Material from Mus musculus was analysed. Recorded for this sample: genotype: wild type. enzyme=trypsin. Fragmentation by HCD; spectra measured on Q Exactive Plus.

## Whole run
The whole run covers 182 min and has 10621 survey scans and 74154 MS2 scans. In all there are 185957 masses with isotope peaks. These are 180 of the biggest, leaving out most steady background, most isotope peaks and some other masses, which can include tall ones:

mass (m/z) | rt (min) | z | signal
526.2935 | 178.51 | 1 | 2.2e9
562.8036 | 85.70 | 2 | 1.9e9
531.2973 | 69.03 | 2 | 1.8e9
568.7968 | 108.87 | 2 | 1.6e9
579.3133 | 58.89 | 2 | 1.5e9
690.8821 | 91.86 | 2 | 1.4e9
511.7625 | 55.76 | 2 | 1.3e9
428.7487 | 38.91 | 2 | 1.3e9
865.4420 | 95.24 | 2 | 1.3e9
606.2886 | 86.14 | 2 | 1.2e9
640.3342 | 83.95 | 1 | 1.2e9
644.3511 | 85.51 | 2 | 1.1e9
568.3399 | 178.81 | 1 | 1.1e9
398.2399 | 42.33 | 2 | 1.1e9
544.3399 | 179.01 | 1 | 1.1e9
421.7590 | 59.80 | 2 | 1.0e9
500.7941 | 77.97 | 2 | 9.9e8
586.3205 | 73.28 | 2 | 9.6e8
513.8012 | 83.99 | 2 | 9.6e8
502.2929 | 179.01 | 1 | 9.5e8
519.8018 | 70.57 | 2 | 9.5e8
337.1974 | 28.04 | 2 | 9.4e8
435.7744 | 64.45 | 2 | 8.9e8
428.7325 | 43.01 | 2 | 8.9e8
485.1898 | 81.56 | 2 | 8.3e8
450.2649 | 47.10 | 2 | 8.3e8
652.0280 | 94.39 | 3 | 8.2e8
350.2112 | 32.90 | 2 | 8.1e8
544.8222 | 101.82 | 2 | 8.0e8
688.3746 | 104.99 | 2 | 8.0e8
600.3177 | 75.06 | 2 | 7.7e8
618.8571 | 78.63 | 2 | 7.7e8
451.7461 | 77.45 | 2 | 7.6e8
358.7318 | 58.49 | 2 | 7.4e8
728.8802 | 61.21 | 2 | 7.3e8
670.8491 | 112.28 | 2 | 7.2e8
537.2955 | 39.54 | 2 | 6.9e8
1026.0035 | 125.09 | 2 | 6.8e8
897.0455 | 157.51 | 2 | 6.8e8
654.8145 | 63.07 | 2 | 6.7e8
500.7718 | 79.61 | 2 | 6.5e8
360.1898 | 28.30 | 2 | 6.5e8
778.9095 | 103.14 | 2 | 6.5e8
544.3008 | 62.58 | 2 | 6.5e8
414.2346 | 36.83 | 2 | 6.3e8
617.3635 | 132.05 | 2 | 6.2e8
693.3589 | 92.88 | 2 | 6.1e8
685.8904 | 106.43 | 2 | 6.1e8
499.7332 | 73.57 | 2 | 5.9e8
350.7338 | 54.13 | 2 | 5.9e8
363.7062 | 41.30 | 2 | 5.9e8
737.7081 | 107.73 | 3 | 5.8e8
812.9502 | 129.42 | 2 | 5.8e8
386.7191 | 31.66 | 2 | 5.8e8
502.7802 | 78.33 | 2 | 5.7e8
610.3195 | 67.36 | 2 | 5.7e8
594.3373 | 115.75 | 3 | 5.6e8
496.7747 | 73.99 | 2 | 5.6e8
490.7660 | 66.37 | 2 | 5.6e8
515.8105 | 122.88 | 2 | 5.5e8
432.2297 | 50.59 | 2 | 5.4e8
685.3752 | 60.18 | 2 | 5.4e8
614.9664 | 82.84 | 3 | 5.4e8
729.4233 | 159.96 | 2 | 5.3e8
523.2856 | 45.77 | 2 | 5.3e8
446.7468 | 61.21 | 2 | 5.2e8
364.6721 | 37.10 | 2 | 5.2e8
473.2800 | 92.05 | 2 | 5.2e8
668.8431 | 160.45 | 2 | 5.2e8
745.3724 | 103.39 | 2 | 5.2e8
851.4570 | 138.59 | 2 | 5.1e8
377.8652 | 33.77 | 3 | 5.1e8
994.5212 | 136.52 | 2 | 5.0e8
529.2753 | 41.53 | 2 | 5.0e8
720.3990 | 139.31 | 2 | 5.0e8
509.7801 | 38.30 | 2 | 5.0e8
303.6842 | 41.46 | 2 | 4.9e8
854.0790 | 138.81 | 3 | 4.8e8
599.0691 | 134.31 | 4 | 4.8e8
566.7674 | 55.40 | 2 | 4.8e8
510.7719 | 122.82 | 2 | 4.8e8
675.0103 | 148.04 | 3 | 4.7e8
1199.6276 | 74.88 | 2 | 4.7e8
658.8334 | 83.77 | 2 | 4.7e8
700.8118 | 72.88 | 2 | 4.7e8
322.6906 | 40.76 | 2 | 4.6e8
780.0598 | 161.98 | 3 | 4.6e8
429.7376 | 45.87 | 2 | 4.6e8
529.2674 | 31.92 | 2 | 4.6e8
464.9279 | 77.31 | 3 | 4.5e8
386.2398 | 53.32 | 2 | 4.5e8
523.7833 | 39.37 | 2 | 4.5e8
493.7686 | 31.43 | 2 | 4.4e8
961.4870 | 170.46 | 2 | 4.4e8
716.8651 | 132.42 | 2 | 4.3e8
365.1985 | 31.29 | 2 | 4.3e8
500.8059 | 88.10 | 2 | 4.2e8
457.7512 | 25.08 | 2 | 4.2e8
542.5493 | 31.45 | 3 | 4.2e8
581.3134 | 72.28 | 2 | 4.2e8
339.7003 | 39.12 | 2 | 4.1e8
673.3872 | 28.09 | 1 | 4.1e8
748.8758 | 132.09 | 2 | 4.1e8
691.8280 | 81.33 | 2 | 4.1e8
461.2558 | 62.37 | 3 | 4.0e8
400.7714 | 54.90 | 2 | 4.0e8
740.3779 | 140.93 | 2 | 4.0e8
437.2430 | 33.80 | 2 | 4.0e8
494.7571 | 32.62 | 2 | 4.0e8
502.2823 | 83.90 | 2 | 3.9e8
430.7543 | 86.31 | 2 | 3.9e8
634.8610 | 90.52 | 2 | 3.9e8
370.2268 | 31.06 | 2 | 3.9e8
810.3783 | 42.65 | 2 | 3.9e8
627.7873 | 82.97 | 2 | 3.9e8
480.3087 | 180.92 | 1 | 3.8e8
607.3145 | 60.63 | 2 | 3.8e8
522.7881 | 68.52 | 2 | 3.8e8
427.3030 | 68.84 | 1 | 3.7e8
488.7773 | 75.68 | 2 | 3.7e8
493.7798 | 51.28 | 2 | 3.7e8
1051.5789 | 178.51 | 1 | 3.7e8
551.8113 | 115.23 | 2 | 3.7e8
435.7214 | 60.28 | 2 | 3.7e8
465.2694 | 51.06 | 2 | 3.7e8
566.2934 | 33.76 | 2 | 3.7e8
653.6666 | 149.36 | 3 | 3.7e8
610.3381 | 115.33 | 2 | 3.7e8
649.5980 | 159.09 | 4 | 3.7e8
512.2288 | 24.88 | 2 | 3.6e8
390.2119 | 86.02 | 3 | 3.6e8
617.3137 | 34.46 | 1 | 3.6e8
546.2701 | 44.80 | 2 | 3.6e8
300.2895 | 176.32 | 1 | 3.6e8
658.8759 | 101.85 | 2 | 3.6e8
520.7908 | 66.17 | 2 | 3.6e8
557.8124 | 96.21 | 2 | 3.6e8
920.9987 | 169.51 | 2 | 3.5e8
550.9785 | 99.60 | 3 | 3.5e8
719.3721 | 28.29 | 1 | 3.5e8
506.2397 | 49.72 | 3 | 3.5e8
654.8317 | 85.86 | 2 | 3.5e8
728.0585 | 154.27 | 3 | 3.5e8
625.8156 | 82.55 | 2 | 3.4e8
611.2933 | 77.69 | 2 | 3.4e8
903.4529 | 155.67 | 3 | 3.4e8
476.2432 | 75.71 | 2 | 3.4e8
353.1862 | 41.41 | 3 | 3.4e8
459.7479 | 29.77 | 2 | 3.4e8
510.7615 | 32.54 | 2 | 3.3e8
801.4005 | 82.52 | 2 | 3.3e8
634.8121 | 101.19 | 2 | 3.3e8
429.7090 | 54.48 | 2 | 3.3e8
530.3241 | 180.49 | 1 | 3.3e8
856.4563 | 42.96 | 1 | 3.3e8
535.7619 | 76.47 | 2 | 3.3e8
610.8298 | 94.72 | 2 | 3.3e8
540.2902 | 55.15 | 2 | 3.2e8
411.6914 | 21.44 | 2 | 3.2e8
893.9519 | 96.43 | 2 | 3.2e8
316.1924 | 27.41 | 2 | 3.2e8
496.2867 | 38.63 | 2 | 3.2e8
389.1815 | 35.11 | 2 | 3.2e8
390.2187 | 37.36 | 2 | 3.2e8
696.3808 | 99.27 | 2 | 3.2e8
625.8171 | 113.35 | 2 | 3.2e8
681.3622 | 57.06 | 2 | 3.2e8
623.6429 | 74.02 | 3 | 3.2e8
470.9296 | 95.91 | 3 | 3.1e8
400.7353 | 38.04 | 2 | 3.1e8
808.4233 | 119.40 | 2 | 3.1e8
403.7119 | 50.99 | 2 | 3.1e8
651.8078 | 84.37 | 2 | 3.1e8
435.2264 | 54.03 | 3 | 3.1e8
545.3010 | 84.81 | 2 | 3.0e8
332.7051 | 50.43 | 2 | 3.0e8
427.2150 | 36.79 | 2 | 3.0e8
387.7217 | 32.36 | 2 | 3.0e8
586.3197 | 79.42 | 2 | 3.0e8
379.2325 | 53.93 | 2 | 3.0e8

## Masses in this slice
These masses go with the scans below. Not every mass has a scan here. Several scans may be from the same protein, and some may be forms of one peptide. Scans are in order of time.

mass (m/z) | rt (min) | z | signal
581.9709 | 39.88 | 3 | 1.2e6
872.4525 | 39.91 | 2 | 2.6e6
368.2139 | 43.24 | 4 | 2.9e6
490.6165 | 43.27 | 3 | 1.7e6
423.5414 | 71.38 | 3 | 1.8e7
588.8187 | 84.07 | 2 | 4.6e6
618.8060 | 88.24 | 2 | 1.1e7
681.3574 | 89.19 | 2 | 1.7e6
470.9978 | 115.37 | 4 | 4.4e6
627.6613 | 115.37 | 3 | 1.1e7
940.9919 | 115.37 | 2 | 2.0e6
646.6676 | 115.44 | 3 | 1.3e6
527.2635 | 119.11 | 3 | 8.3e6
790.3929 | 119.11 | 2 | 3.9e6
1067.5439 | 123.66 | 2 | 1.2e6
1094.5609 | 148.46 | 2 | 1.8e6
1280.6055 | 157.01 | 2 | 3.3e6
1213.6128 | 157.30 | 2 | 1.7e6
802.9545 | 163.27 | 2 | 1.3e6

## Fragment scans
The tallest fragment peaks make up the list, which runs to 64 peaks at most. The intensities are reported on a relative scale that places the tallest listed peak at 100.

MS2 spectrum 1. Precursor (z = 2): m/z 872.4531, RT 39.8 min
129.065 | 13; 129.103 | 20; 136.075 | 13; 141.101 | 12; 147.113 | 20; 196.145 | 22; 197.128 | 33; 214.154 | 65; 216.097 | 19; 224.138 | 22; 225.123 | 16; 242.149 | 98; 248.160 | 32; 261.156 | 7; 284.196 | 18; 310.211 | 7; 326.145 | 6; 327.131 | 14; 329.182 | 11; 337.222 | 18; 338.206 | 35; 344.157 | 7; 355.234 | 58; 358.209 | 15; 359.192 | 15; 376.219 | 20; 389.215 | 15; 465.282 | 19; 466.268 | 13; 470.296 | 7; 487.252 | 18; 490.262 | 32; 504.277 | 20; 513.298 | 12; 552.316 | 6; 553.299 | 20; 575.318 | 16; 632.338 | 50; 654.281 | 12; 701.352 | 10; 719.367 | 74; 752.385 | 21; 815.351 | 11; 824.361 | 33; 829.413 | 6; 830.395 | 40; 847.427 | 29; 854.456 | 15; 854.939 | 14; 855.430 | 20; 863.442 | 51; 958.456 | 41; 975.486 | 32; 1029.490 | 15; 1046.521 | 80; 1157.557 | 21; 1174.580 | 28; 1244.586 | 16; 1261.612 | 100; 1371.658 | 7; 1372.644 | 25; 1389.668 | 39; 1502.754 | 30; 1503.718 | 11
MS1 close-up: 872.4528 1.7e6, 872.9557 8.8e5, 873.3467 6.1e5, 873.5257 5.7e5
Peptide: QLLQSQAQQSGAQQTK
Estimated confidence: 0.99
Protein: Septin-11 (Septin11, Q8C1B7)
Fragment ions:
  129.065 int(GA)
  129.103 y1-H2O
  147.113 y1
  214.154 a2
  216.097 int(QS)
  224.138 b2-H2O
  225.123 b2-NH3
  242.149 b2
  248.160 y2
  326.145 int(QSQ-H2O)
  329.182 int(LQS)
  337.222 b3-H2O
  338.206 b3-NH3
  344.157 int(QSQ)
  355.234 b3
  358.209 y3-H2O
  359.192 y3-NH3
  376.219 y3
  465.282 b4-H2O
  466.268 b4-NH3
  487.252 y4-NH3
  504.277 y4
  552.316 b5-H2O
  553.299 b5-NH3
  575.318 y5
  632.338 y6
  701.352 y7-H2O
  719.367 y7
  829.413 y8-H2O
  830.395 y8-NH3
  847.427 y8
  863.442 parent-H2O 2+
  958.456 y9-NH3
  975.486 y9
  1029.490 y10-NH3
  1046.521 y10
  1157.557 y11-NH3
  1174.580 y11
  1244.586 y12-NH3
  1261.612 y12
  1371.658 y13-H2O
  1372.644 y13-NH3
  1389.668 y13
  1502.754 y14

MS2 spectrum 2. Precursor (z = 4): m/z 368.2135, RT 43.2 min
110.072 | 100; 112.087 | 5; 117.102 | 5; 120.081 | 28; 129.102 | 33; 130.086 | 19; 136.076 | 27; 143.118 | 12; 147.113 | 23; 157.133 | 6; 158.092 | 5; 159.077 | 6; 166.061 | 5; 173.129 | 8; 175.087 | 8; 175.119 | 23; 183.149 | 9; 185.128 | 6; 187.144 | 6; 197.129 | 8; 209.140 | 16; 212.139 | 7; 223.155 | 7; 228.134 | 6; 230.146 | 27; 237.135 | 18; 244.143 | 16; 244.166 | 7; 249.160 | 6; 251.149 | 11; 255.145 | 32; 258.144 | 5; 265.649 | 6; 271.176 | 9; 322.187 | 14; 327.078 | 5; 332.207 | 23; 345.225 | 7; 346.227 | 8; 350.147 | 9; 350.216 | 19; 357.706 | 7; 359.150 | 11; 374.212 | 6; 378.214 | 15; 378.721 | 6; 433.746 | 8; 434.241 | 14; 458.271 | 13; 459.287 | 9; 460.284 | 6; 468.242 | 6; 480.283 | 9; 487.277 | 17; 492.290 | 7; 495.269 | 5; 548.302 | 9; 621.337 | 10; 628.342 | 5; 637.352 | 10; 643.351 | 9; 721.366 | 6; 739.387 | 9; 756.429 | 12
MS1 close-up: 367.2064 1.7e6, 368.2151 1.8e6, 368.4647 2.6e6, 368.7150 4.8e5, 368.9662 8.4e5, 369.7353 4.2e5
Peptide: HVLHVQLNRPEK
Estimated confidence: 0.99
Protein: Delta(3,5)-Delta(2,4)-dienoyl-CoA isomerase, mitochondrial (Ech1, O35459)
Fragment ions:
  110.072 immonium H
  112.087 immonium R-NH3
  129.102 y1-H2O
  130.086 y1-NH3
  147.113 y1
  209.140 a2
  223.155 int(LH-CO)
  228.134 int(VQ)
  237.135 b2
  244.143 b4 2+
  251.149 int(LH)
  258.144 y2-H2O
  332.207 b3-H2O
  350.216 b3
  357.706 b6 2+
  374.212 y9 3+
  378.721 y6 2+
  433.746 y7-H2O 2+
  434.241 y7-NH3 2+
  487.277 b4
  492.290 y8 2+
  643.351 y5
  756.429 y6

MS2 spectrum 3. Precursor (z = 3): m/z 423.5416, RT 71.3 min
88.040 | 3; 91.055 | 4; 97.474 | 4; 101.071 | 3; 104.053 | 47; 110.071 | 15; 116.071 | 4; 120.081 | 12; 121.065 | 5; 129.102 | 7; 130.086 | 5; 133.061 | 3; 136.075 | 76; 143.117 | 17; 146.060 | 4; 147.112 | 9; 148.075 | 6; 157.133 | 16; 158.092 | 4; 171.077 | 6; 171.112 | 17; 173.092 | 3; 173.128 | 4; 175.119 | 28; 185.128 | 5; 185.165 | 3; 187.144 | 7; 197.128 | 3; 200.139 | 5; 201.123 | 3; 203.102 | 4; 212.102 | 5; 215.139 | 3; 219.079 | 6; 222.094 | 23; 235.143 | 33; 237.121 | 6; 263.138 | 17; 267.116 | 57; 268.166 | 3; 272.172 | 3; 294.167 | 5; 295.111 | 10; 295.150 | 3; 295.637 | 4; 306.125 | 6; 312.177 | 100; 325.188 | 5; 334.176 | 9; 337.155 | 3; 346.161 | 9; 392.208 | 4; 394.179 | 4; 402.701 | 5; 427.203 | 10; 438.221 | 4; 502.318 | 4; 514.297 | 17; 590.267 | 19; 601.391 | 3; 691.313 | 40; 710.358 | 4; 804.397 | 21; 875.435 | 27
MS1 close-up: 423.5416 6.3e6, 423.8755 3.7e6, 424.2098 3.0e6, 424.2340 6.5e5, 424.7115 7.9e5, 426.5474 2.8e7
Peptide: MYVALTYDHR
Estimated confidence: 0.99
Protein: Dihydrolipoyllysine-residue succinyltransferase component of 2-oxoglutarate dehydrogenase complex, mitochondrial (Dlst, Q9D2G2)
Fragment ions:
  88.040 immonium D
  104.053 immonium M
  110.071 immonium H
  136.075 immonium Y
  143.117 int(VA-CO)
  157.133 int(AL-CO)
  158.092 y1-NH3
  171.112 int(VA)
  175.119 y1
  185.128 int(AL)
  187.144 int(LT-CO)
  197.128 int(LT-H2O)
  215.139 int(LT)
  235.143 int(YV-CO)
  263.138 int(YV)
  267.116 a2
  294.167 y2-H2O
  295.111 b2
  295.150 y2-NH3
  295.637 y4 2+
  312.177 y2
  334.176 int(YVA)
  337.155 y5-H2O 2+
  346.161 y5 2+
  394.179 b3
  402.701 y6 2+
  427.203 y3
  438.221 y7 2+
  590.267 y4
  691.313 y5
  804.397 y6
  875.435 y7

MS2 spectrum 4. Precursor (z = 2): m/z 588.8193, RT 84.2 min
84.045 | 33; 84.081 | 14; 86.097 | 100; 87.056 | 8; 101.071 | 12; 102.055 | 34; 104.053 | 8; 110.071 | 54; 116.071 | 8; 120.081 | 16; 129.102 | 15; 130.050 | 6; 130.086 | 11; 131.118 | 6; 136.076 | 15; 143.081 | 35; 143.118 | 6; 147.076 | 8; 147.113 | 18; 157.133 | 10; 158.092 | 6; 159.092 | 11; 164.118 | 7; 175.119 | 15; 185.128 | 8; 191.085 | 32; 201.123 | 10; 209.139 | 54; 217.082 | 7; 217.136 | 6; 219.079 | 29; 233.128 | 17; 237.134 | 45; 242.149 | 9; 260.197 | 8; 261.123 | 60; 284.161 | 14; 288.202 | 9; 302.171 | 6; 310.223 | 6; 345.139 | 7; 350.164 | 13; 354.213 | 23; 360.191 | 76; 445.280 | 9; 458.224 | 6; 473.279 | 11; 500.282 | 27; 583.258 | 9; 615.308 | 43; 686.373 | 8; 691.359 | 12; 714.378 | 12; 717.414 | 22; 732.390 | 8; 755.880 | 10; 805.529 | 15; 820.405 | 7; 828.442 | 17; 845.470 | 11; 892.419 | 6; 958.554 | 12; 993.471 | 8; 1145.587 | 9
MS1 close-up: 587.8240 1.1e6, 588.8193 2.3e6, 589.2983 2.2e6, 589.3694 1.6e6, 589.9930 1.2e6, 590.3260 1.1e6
Peptide: SMLQTQDIIK
Estimated confidence: 0.85
Protein: Delta(3,5)-Delta(2,4)-dienoyl-CoA isomerase, mitochondrial (Ech1, O35459)
Fragment ions:
  84.045 immonium Q-NH3
  84.081 immonium K-NH3
  86.097 immonium L/I
  101.071 immonium Q
  104.053 immonium M
  129.102 y1-H2O
  130.086 y1-NH3
  147.113 y1
  191.085 a2
  219.079 b2
  260.197 y2
  345.139 int(TQD)
  458.224 int(TQDI)
  717.414 y6
  828.442 y7-NH3
  845.470 y7
  958.554 y8

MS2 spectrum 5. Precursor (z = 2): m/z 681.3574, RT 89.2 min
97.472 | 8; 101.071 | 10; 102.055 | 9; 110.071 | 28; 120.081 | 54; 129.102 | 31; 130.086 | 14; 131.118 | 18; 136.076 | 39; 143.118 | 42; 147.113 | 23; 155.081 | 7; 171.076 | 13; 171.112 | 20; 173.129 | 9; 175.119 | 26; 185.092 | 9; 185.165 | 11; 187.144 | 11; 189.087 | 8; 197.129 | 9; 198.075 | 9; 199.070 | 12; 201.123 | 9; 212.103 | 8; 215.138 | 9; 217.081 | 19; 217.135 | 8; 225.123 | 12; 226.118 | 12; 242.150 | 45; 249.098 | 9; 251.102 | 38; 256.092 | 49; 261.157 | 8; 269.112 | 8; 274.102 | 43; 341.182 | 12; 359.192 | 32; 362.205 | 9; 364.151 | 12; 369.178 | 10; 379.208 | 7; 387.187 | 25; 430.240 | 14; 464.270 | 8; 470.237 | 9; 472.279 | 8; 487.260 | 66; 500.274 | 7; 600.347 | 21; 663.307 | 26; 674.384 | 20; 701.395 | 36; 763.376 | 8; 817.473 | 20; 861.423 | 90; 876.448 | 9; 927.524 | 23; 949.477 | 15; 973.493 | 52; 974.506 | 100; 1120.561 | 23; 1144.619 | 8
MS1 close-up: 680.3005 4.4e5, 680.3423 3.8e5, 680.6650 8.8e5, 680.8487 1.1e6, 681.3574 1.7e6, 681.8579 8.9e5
Peptide: LQFPSDSPTLTR
Estimated confidence: 0.90
Protein: Tubulin-specific chaperone E (Tbce, Q8CIV8)
Fragment ions:
  101.071 immonium Q
  120.081 immonium F
  175.119 y1
  225.123 b2-NH3
  242.150 b2
  472.279 y4-H2O
  487.260 y9 2+
  674.384 y6
  876.448 y8
  973.493 y9
  1120.561 y10

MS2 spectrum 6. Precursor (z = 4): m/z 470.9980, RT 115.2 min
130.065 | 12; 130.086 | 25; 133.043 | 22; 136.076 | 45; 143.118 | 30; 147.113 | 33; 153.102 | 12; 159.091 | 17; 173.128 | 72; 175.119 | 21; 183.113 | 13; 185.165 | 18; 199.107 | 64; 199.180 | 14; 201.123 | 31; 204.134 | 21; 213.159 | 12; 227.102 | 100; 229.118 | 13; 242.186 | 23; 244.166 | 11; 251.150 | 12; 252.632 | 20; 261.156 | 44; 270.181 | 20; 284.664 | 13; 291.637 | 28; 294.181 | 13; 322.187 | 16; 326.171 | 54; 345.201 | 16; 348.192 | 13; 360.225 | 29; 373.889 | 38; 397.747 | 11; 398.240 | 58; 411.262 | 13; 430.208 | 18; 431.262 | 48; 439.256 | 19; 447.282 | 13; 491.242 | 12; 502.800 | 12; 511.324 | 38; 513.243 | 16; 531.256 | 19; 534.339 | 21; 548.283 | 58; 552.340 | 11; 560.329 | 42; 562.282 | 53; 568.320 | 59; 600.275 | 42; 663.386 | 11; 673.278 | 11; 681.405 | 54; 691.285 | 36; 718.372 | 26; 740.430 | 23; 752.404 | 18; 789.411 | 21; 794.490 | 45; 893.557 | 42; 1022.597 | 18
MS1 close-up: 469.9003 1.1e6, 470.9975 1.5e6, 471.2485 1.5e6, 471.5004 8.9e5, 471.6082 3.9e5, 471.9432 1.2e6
Peptide: KWDTC[Carbamidomethyl]APEVILHAVGGK
Estimated confidence: 0.99
Protein: 3'(2'),5'-bisphosphate nucleotidase 1 (Bpnt1, Q9Z0S1)
Fragment ions:
  130.086 y1-NH3
  133.043 immonium C(cam)
  147.113 y1
  159.091 immonium W
  204.134 y2
  261.156 y3
  284.664 y6 2+
  322.187 int(LHA)
  326.171 int(PEV)
  360.225 y4
  373.889 y11 3+
  397.747 y8 2+
  430.208 b3
  431.262 y5
  439.256 int(PEVI)
  447.282 y9 2+
  502.800 y10-H2O 2+
  513.243 b4-H2O
  531.256 b4
  552.340 int(PEVIL)
  560.329 y11 2+
  568.320 y6
  673.278 b5-H2O
  681.405 y7
  691.285 b5
  794.490 y8
  893.557 y9
  1022.597 y10

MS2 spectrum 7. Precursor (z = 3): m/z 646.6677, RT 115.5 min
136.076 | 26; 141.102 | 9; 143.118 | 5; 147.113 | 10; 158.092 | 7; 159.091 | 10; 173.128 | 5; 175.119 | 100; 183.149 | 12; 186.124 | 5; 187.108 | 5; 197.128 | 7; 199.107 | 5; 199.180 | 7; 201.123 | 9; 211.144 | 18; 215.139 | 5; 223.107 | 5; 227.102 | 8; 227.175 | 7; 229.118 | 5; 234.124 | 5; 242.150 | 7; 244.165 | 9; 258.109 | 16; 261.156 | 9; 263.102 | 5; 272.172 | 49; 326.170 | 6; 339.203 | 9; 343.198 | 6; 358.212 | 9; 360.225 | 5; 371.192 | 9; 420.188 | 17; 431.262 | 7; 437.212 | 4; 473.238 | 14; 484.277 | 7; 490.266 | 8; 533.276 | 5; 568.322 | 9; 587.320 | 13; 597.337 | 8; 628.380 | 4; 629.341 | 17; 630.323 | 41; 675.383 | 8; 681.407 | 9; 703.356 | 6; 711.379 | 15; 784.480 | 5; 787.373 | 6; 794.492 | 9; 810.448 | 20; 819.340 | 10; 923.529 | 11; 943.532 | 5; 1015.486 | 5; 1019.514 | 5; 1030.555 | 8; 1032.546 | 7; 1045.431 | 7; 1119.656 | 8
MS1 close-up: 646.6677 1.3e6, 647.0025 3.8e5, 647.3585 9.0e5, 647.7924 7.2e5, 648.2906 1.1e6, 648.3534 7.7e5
Peptide: K[Carbamidomethyl]WDTC[Carbamidomethyl]APEVILHAVGGK
Estimated confidence: 0.50
Other possibilities: [Carbamidomethyl]-KWDTC[Carbamidomethyl]APEVILHAVGGK [0.25]
Positional isomers that this scan does not fully resolve.
Protein: 3'(2'),5'-bisphosphate nucleotidase 1 (Bpnt1, Q9Z0S1), if the peptide is right
Fragment ions, assuming the first:
  147.113 y1
  159.091 immonium W
  186.124 y2-H2O
  187.108 y2-NH3
  261.156 y3
  343.198 y4-NH3
  360.225 y4
  431.262 y5
  568.322 y6
  681.407 y7
  794.492 y8
  819.340 b6
  1119.656 y11

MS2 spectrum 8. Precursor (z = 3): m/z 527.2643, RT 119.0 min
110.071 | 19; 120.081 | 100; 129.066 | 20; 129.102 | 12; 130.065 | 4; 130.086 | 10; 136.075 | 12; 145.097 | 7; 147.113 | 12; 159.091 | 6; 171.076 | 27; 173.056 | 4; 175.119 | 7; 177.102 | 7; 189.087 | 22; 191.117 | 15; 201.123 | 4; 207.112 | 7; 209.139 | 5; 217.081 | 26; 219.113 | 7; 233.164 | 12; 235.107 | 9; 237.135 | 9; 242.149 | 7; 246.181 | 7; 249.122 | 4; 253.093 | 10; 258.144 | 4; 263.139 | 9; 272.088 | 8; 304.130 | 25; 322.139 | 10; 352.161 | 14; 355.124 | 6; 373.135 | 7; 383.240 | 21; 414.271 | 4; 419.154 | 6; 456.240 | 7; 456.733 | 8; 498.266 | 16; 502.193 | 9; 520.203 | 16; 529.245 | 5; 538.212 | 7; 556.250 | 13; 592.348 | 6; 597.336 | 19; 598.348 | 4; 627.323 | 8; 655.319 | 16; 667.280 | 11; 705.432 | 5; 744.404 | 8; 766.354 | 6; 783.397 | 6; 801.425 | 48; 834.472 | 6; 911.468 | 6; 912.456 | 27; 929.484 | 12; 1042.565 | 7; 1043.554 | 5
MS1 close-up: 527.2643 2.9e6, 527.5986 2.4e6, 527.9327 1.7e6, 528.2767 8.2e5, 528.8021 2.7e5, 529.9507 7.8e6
Peptide: TN[Deamidated]SSFIQGFVDHVK
Estimated confidence: 0.98
Protein: Prosaposin (Psap, Q61207)
Fragment ions:
  110.071 immonium H
  120.081 immonium F
  129.102 y1-H2O
  130.086 y1-NH3
  147.113 y1
  189.087 a2
  207.112 int(SF-CO)
  209.139 int(HV-CO)
  217.081 b2
  235.107 int(SF)
  237.135 int(HV)
  242.149 int(IQ)
  246.181 y2
  253.093 int(DH)
  304.130 int(SSF-H2O)
  322.139 int(SSF)
  352.161 int(VDH)
  373.135 b4-H2O
  383.240 y3
  456.240 y8-H2O 2+
  456.733 y8-NH3 2+
  498.266 y4
  520.203 b5-H2O
  538.212 b5
  597.336 y5
  744.404 y6
  801.425 y7
  911.468 y8-H2O
  912.456 y8-NH3
  929.484 y8
  1042.565 y9

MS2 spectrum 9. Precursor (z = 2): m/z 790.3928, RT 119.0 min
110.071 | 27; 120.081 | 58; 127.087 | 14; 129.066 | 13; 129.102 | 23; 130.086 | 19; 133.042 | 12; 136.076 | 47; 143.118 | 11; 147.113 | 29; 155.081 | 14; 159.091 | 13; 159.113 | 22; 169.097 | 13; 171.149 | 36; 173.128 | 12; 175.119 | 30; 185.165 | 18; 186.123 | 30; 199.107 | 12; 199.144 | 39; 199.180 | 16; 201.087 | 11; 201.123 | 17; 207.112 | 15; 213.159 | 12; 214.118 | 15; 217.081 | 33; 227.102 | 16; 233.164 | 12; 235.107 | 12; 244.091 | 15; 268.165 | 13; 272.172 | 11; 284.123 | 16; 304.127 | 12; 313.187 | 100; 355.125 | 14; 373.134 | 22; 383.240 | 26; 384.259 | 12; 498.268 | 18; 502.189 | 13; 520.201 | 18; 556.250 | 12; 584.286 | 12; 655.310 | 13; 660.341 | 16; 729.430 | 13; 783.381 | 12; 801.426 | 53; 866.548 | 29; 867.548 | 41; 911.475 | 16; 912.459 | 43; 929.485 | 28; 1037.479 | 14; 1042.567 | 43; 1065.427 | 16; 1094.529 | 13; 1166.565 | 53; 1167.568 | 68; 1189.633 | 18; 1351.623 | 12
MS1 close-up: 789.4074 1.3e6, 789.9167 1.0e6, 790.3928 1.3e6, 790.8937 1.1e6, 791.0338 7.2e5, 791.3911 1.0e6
Same neutral mass as scan 8, at another charge and at about the same time. Shared peaks include that scan's b2, y1, y3, y4, y7, y8 and y9.
Peptide: TN[Deamidated]SSFIQGFVDHVK
Estimated confidence: 0.90
Protein: Prosaposin (Psap, Q61207)
Fragment ions:
  110.071 immonium H
  120.081 immonium F
  129.102 y1-H2O
  130.086 y1-NH3
  147.113 y1
  217.081 b2
  373.134 b4-H2O
  383.240 y3
  498.268 y4
  520.201 b5-H2O
  801.426 y7
  911.475 y8-H2O
  912.459 y8-NH3
  929.485 y8
  1042.567 y9
  1189.633 y10

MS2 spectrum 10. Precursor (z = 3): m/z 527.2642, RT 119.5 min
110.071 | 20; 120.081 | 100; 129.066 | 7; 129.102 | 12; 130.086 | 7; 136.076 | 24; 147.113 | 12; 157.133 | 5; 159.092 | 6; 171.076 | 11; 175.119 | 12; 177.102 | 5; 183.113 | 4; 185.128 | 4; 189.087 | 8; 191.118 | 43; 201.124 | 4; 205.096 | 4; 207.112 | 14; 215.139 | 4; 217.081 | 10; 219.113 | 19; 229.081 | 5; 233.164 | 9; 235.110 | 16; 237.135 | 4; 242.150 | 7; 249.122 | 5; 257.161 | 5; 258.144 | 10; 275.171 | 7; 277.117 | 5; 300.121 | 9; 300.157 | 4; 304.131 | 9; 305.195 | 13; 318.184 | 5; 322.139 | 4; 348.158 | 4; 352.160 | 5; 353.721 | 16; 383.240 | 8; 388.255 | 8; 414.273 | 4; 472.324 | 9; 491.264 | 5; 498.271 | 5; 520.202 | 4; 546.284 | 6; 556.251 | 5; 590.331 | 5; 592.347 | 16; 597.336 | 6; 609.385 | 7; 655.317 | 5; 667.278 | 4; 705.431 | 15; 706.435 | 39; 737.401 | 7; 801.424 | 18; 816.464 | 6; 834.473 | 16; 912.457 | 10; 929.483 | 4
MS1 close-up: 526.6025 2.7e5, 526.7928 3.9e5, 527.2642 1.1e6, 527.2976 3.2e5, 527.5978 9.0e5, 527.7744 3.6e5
Same neutral mass as scan 9, at another charge. Shared peaks include scan 9's b2, y1, y3, y4, y7 and y8.
Peptide: TN[Deamidated]SSFIQGFVDHVK
Estimated confidence: 0.80
Protein: Prosaposin (Psap, Q61207), if the peptide is right
Fragment ions:
  110.071 immonium H
  120.081 immonium F
  129.102 y1-H2O
  130.086 y1-NH3
  147.113 y1
  189.087 a2
  217.081 b2
  304.131 int(SSF-H2O)
  322.139 int(SSF)
  352.160 int(VDH)
  383.240 y3
  498.271 y4
  520.202 b5-H2O
  597.336 y5
  801.424 y7
  912.457 y8-NH3
  929.483 y8

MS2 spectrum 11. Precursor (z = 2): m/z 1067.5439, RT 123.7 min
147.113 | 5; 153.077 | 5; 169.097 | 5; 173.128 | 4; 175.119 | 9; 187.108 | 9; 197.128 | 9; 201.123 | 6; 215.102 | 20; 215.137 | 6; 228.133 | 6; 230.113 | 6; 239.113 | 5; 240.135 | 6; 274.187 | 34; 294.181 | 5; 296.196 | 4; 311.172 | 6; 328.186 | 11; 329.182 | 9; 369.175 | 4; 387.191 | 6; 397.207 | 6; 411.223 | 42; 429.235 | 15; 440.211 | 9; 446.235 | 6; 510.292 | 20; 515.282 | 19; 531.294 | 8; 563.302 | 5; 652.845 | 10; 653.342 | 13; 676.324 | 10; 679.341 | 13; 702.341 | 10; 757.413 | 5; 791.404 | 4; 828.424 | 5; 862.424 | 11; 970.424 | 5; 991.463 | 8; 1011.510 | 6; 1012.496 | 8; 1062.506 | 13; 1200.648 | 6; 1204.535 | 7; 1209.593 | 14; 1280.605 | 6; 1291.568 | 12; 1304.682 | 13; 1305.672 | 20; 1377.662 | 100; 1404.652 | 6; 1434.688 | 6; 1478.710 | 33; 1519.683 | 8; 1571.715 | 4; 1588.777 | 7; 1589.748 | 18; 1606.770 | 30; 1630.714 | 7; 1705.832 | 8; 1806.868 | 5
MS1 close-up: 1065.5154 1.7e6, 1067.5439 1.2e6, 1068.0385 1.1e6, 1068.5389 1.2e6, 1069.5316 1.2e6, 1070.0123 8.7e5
Peptide: DVITVQTPAFAESVTEGDVR
Estimated confidence: 0.99
Protein: Dihydrolipoyllysine-residue succinyltransferase component of 2-oxoglutarate dehydrogenase complex, mitochondrial (Dlst, Q9D2G2)
Fragment ions:
  169.097 int(PA)
  173.128 int(TV-CO)
  175.119 y1
  187.108 a2
  197.128 int(IT-H2O)
  201.123 int(TV)
  215.102 b2
  215.137 int(IT)
  228.133 int(VQ)
  230.113 int(QT)
  274.187 y2
  311.172 int(TVQ-H2O)
  328.186 b3
  329.182 int(TVQ)
  411.223 b4-H2O
  429.235 b4
  446.235 y4
  510.292 b5-H2O
  676.324 y6
  757.413 b7
  862.424 y8
  991.463 y9
  1062.506 y10
  1280.605 y12
  1377.662 y13
  1478.710 y14
  1589.748 y15-NH3
  1606.770 y15
  1705.832 y16

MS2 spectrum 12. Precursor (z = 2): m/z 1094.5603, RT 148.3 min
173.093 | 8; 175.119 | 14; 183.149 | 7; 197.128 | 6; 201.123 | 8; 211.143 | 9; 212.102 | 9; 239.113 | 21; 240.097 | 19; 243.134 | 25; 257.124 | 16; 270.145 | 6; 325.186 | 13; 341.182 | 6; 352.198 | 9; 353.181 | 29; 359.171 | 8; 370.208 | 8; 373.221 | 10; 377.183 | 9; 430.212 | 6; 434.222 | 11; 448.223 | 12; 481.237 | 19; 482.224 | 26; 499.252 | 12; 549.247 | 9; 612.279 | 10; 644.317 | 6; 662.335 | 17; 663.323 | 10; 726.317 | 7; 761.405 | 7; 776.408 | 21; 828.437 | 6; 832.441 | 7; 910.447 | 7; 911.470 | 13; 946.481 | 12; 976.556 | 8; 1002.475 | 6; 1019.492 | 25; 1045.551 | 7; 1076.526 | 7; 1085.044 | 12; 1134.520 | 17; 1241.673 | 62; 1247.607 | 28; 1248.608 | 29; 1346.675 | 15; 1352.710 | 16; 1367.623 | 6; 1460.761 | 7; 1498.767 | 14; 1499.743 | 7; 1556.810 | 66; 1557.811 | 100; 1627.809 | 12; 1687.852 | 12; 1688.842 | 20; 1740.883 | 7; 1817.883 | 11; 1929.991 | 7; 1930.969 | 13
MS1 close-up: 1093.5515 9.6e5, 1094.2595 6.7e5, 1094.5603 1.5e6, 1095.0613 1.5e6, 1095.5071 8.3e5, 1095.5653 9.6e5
Peptide: ASAFALQ[Deamidated]EQPVVNAVIDDATK
Estimated confidence: 0.90
Other possibilities: ASAFALQEQ[Deamidated]PVVNAVIDDATK [0.05]
Positional isomers that this scan does not fully resolve.
Protein: Dihydrolipoyllysine-residue succinyltransferase component of 2-oxoglutarate dehydrogenase complex, mitochondrial (Dlst, Q9D2G2)
Fragment ions, assuming the first:
  212.102 b3-H2O
  325.186 int(QPV)
  359.171 b4-H2O
  377.183 b4
  430.212 b5-H2O
  434.222 y4
  448.223 b5
  549.247 y5
  644.317 y6-H2O
  662.335 y6
  761.405 y7
  832.441 y8
  946.481 y9
  1045.551 y10
  1241.673 y12
  1352.710 y13-NH3
  1498.767 y14
  1627.809 y15
  1740.883 y16

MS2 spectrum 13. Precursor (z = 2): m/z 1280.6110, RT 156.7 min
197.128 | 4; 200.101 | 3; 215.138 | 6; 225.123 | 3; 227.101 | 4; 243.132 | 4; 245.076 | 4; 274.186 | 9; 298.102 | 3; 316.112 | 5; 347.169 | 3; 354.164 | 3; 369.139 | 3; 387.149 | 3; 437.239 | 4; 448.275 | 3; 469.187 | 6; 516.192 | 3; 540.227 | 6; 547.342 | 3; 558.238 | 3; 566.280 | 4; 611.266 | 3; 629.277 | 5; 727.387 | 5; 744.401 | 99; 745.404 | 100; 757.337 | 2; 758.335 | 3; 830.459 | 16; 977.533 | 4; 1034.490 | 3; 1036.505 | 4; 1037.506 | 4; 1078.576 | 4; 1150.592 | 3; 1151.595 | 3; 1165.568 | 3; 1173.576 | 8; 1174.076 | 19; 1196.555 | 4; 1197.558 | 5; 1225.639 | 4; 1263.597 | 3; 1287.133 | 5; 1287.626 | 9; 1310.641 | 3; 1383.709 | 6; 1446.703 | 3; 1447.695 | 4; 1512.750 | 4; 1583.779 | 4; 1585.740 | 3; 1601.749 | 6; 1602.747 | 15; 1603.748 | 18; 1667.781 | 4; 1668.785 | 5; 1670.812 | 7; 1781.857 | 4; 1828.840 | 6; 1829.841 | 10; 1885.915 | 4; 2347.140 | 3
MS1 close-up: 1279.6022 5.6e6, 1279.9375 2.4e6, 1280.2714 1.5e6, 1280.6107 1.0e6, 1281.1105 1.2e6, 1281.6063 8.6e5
Peptide: no reliable match

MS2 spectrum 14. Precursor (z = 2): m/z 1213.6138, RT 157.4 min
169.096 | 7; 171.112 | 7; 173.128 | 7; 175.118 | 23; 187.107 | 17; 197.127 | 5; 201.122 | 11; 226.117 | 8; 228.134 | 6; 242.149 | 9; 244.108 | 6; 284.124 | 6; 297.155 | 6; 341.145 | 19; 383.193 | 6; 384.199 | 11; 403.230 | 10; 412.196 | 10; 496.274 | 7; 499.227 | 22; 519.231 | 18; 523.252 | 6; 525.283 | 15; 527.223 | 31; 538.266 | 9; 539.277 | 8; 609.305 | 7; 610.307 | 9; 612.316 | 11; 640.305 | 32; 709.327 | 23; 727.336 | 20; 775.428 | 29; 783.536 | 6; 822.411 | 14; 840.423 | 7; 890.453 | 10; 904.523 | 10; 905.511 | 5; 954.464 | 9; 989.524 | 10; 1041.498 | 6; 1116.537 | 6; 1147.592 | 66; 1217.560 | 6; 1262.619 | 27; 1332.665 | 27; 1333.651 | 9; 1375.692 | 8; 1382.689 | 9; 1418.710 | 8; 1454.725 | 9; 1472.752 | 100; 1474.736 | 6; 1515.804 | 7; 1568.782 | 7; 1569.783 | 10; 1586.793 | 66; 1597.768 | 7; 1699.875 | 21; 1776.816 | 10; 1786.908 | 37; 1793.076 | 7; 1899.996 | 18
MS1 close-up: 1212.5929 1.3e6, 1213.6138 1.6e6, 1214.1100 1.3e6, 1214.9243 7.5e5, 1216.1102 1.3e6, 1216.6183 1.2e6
Peptide: no reliable match

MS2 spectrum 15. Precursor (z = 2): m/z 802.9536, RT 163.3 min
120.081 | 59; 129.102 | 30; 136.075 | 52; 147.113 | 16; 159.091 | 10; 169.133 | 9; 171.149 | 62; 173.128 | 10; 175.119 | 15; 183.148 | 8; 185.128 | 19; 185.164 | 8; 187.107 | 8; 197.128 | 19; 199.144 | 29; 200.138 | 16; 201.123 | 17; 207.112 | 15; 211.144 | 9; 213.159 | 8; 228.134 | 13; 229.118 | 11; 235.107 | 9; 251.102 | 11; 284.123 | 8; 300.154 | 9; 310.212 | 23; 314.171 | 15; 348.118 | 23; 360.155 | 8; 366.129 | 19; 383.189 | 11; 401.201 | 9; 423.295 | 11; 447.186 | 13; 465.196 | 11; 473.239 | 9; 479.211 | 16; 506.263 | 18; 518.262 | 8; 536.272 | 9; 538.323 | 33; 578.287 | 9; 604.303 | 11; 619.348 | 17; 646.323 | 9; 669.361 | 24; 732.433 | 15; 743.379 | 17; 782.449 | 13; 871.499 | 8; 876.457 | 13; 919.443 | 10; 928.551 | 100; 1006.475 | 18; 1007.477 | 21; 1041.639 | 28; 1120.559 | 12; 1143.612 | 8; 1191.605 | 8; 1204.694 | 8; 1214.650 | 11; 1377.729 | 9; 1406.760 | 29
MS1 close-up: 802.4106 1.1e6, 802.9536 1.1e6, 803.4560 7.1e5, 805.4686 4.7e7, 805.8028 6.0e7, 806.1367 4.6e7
Peptide: VVDSYLPVILDMIK
Estimated confidence: 0.99
Protein: Prosaposin (Psap, Q61207)
Fragment ions:
  129.102 y1-H2O
  136.075 immonium Y
  147.113 y1
  171.149 a2
  199.144 b2
  310.212 int(LPV)
  314.171 b3
  348.118 int(DSY-H2O)
  360.155 int(LDM)
  366.129 int(DSY)
  383.189 b4-H2O
  401.201 b4
  423.295 int(LPVI)
  465.196 int(VDSY)
  473.239 int(ILDM)
  479.211 int(DSYL)
  506.263 y4
  538.323 int(PVILD)
  619.348 y5
  669.361 int(PVILDM)
  732.433 y6
  928.551 y8
  1041.639 y9
  1204.694 y10
  1214.650 b11
  1406.760 y12

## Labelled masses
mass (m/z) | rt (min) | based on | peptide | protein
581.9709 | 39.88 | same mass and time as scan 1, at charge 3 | QLLQSQAQQSGAQQTK | Septin11
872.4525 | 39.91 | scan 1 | QLLQSQAQQSGAQQTK | Septin11
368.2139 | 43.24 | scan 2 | HVLHVQLNRPEK | Ech1
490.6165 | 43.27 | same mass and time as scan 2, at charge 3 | HVLHVQLNRPEK | Ech1
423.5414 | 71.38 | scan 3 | MYVALTYDHR | Dlst
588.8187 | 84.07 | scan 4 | SMLQTQDIIK | Ech1
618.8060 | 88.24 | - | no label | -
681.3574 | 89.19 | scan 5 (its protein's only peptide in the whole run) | LQFPSDSPTLTR | Tbce (rests on one peptide)
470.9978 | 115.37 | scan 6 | KWDTC[Carbamidomethyl]APEVILHAVGGK | Bpnt1
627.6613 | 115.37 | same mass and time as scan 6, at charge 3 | KWDTC[Carbamidomethyl]APEVILHAVGGK | Bpnt1
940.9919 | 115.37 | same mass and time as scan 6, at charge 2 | KWDTC[Carbamidomethyl]APEVILHAVGGK | Bpnt1
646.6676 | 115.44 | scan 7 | K[Carbamidomethyl]WDTC[Carbamidomethyl]APEVILHAVGGK (only a guess) | Bpnt1, if the peptide is right
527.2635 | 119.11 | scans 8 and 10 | TN[Deamidated]SSFIQGFVDHVK | Psap
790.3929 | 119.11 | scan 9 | TN[Deamidated]SSFIQGFVDHVK | Psap
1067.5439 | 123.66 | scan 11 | DVITVQTPAFAESVTEGDVR | Dlst
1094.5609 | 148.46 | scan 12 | ASAFALQ[Deamidated]EQPVVNAVIDDATK (site uncertain) | Dlst
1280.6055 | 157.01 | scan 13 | no label | -
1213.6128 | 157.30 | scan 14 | no label | -
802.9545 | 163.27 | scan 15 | VVDSYLPVILDMIK | Psap

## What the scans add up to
- Scans 2 and 4: 2 peptides of Delta(3,5)-Delta(2,4)-dienoyl-CoA isomerase, mitochondrial (Ech1, O35459). These scans cover residues 65-76 and 299-308 of its 327 residues.
- Scans 3, 11 and 12: 3 peptides of Dihydrolipoyllysine-residue succinyltransferase component of 2-oxoglutarate dehydrogenase complex, mitochondrial (Dlst, Q9D2G2). These scans cover residues 70-89, 288-308 and 417-426 of its 454 residues.
- Scans 8, 9 and 15: 2 peptides of Prosaposin (Psap, Q61207). These scans cover residues 109-122 and 213-226 of its 557 residues. Scan 10 may belong here too.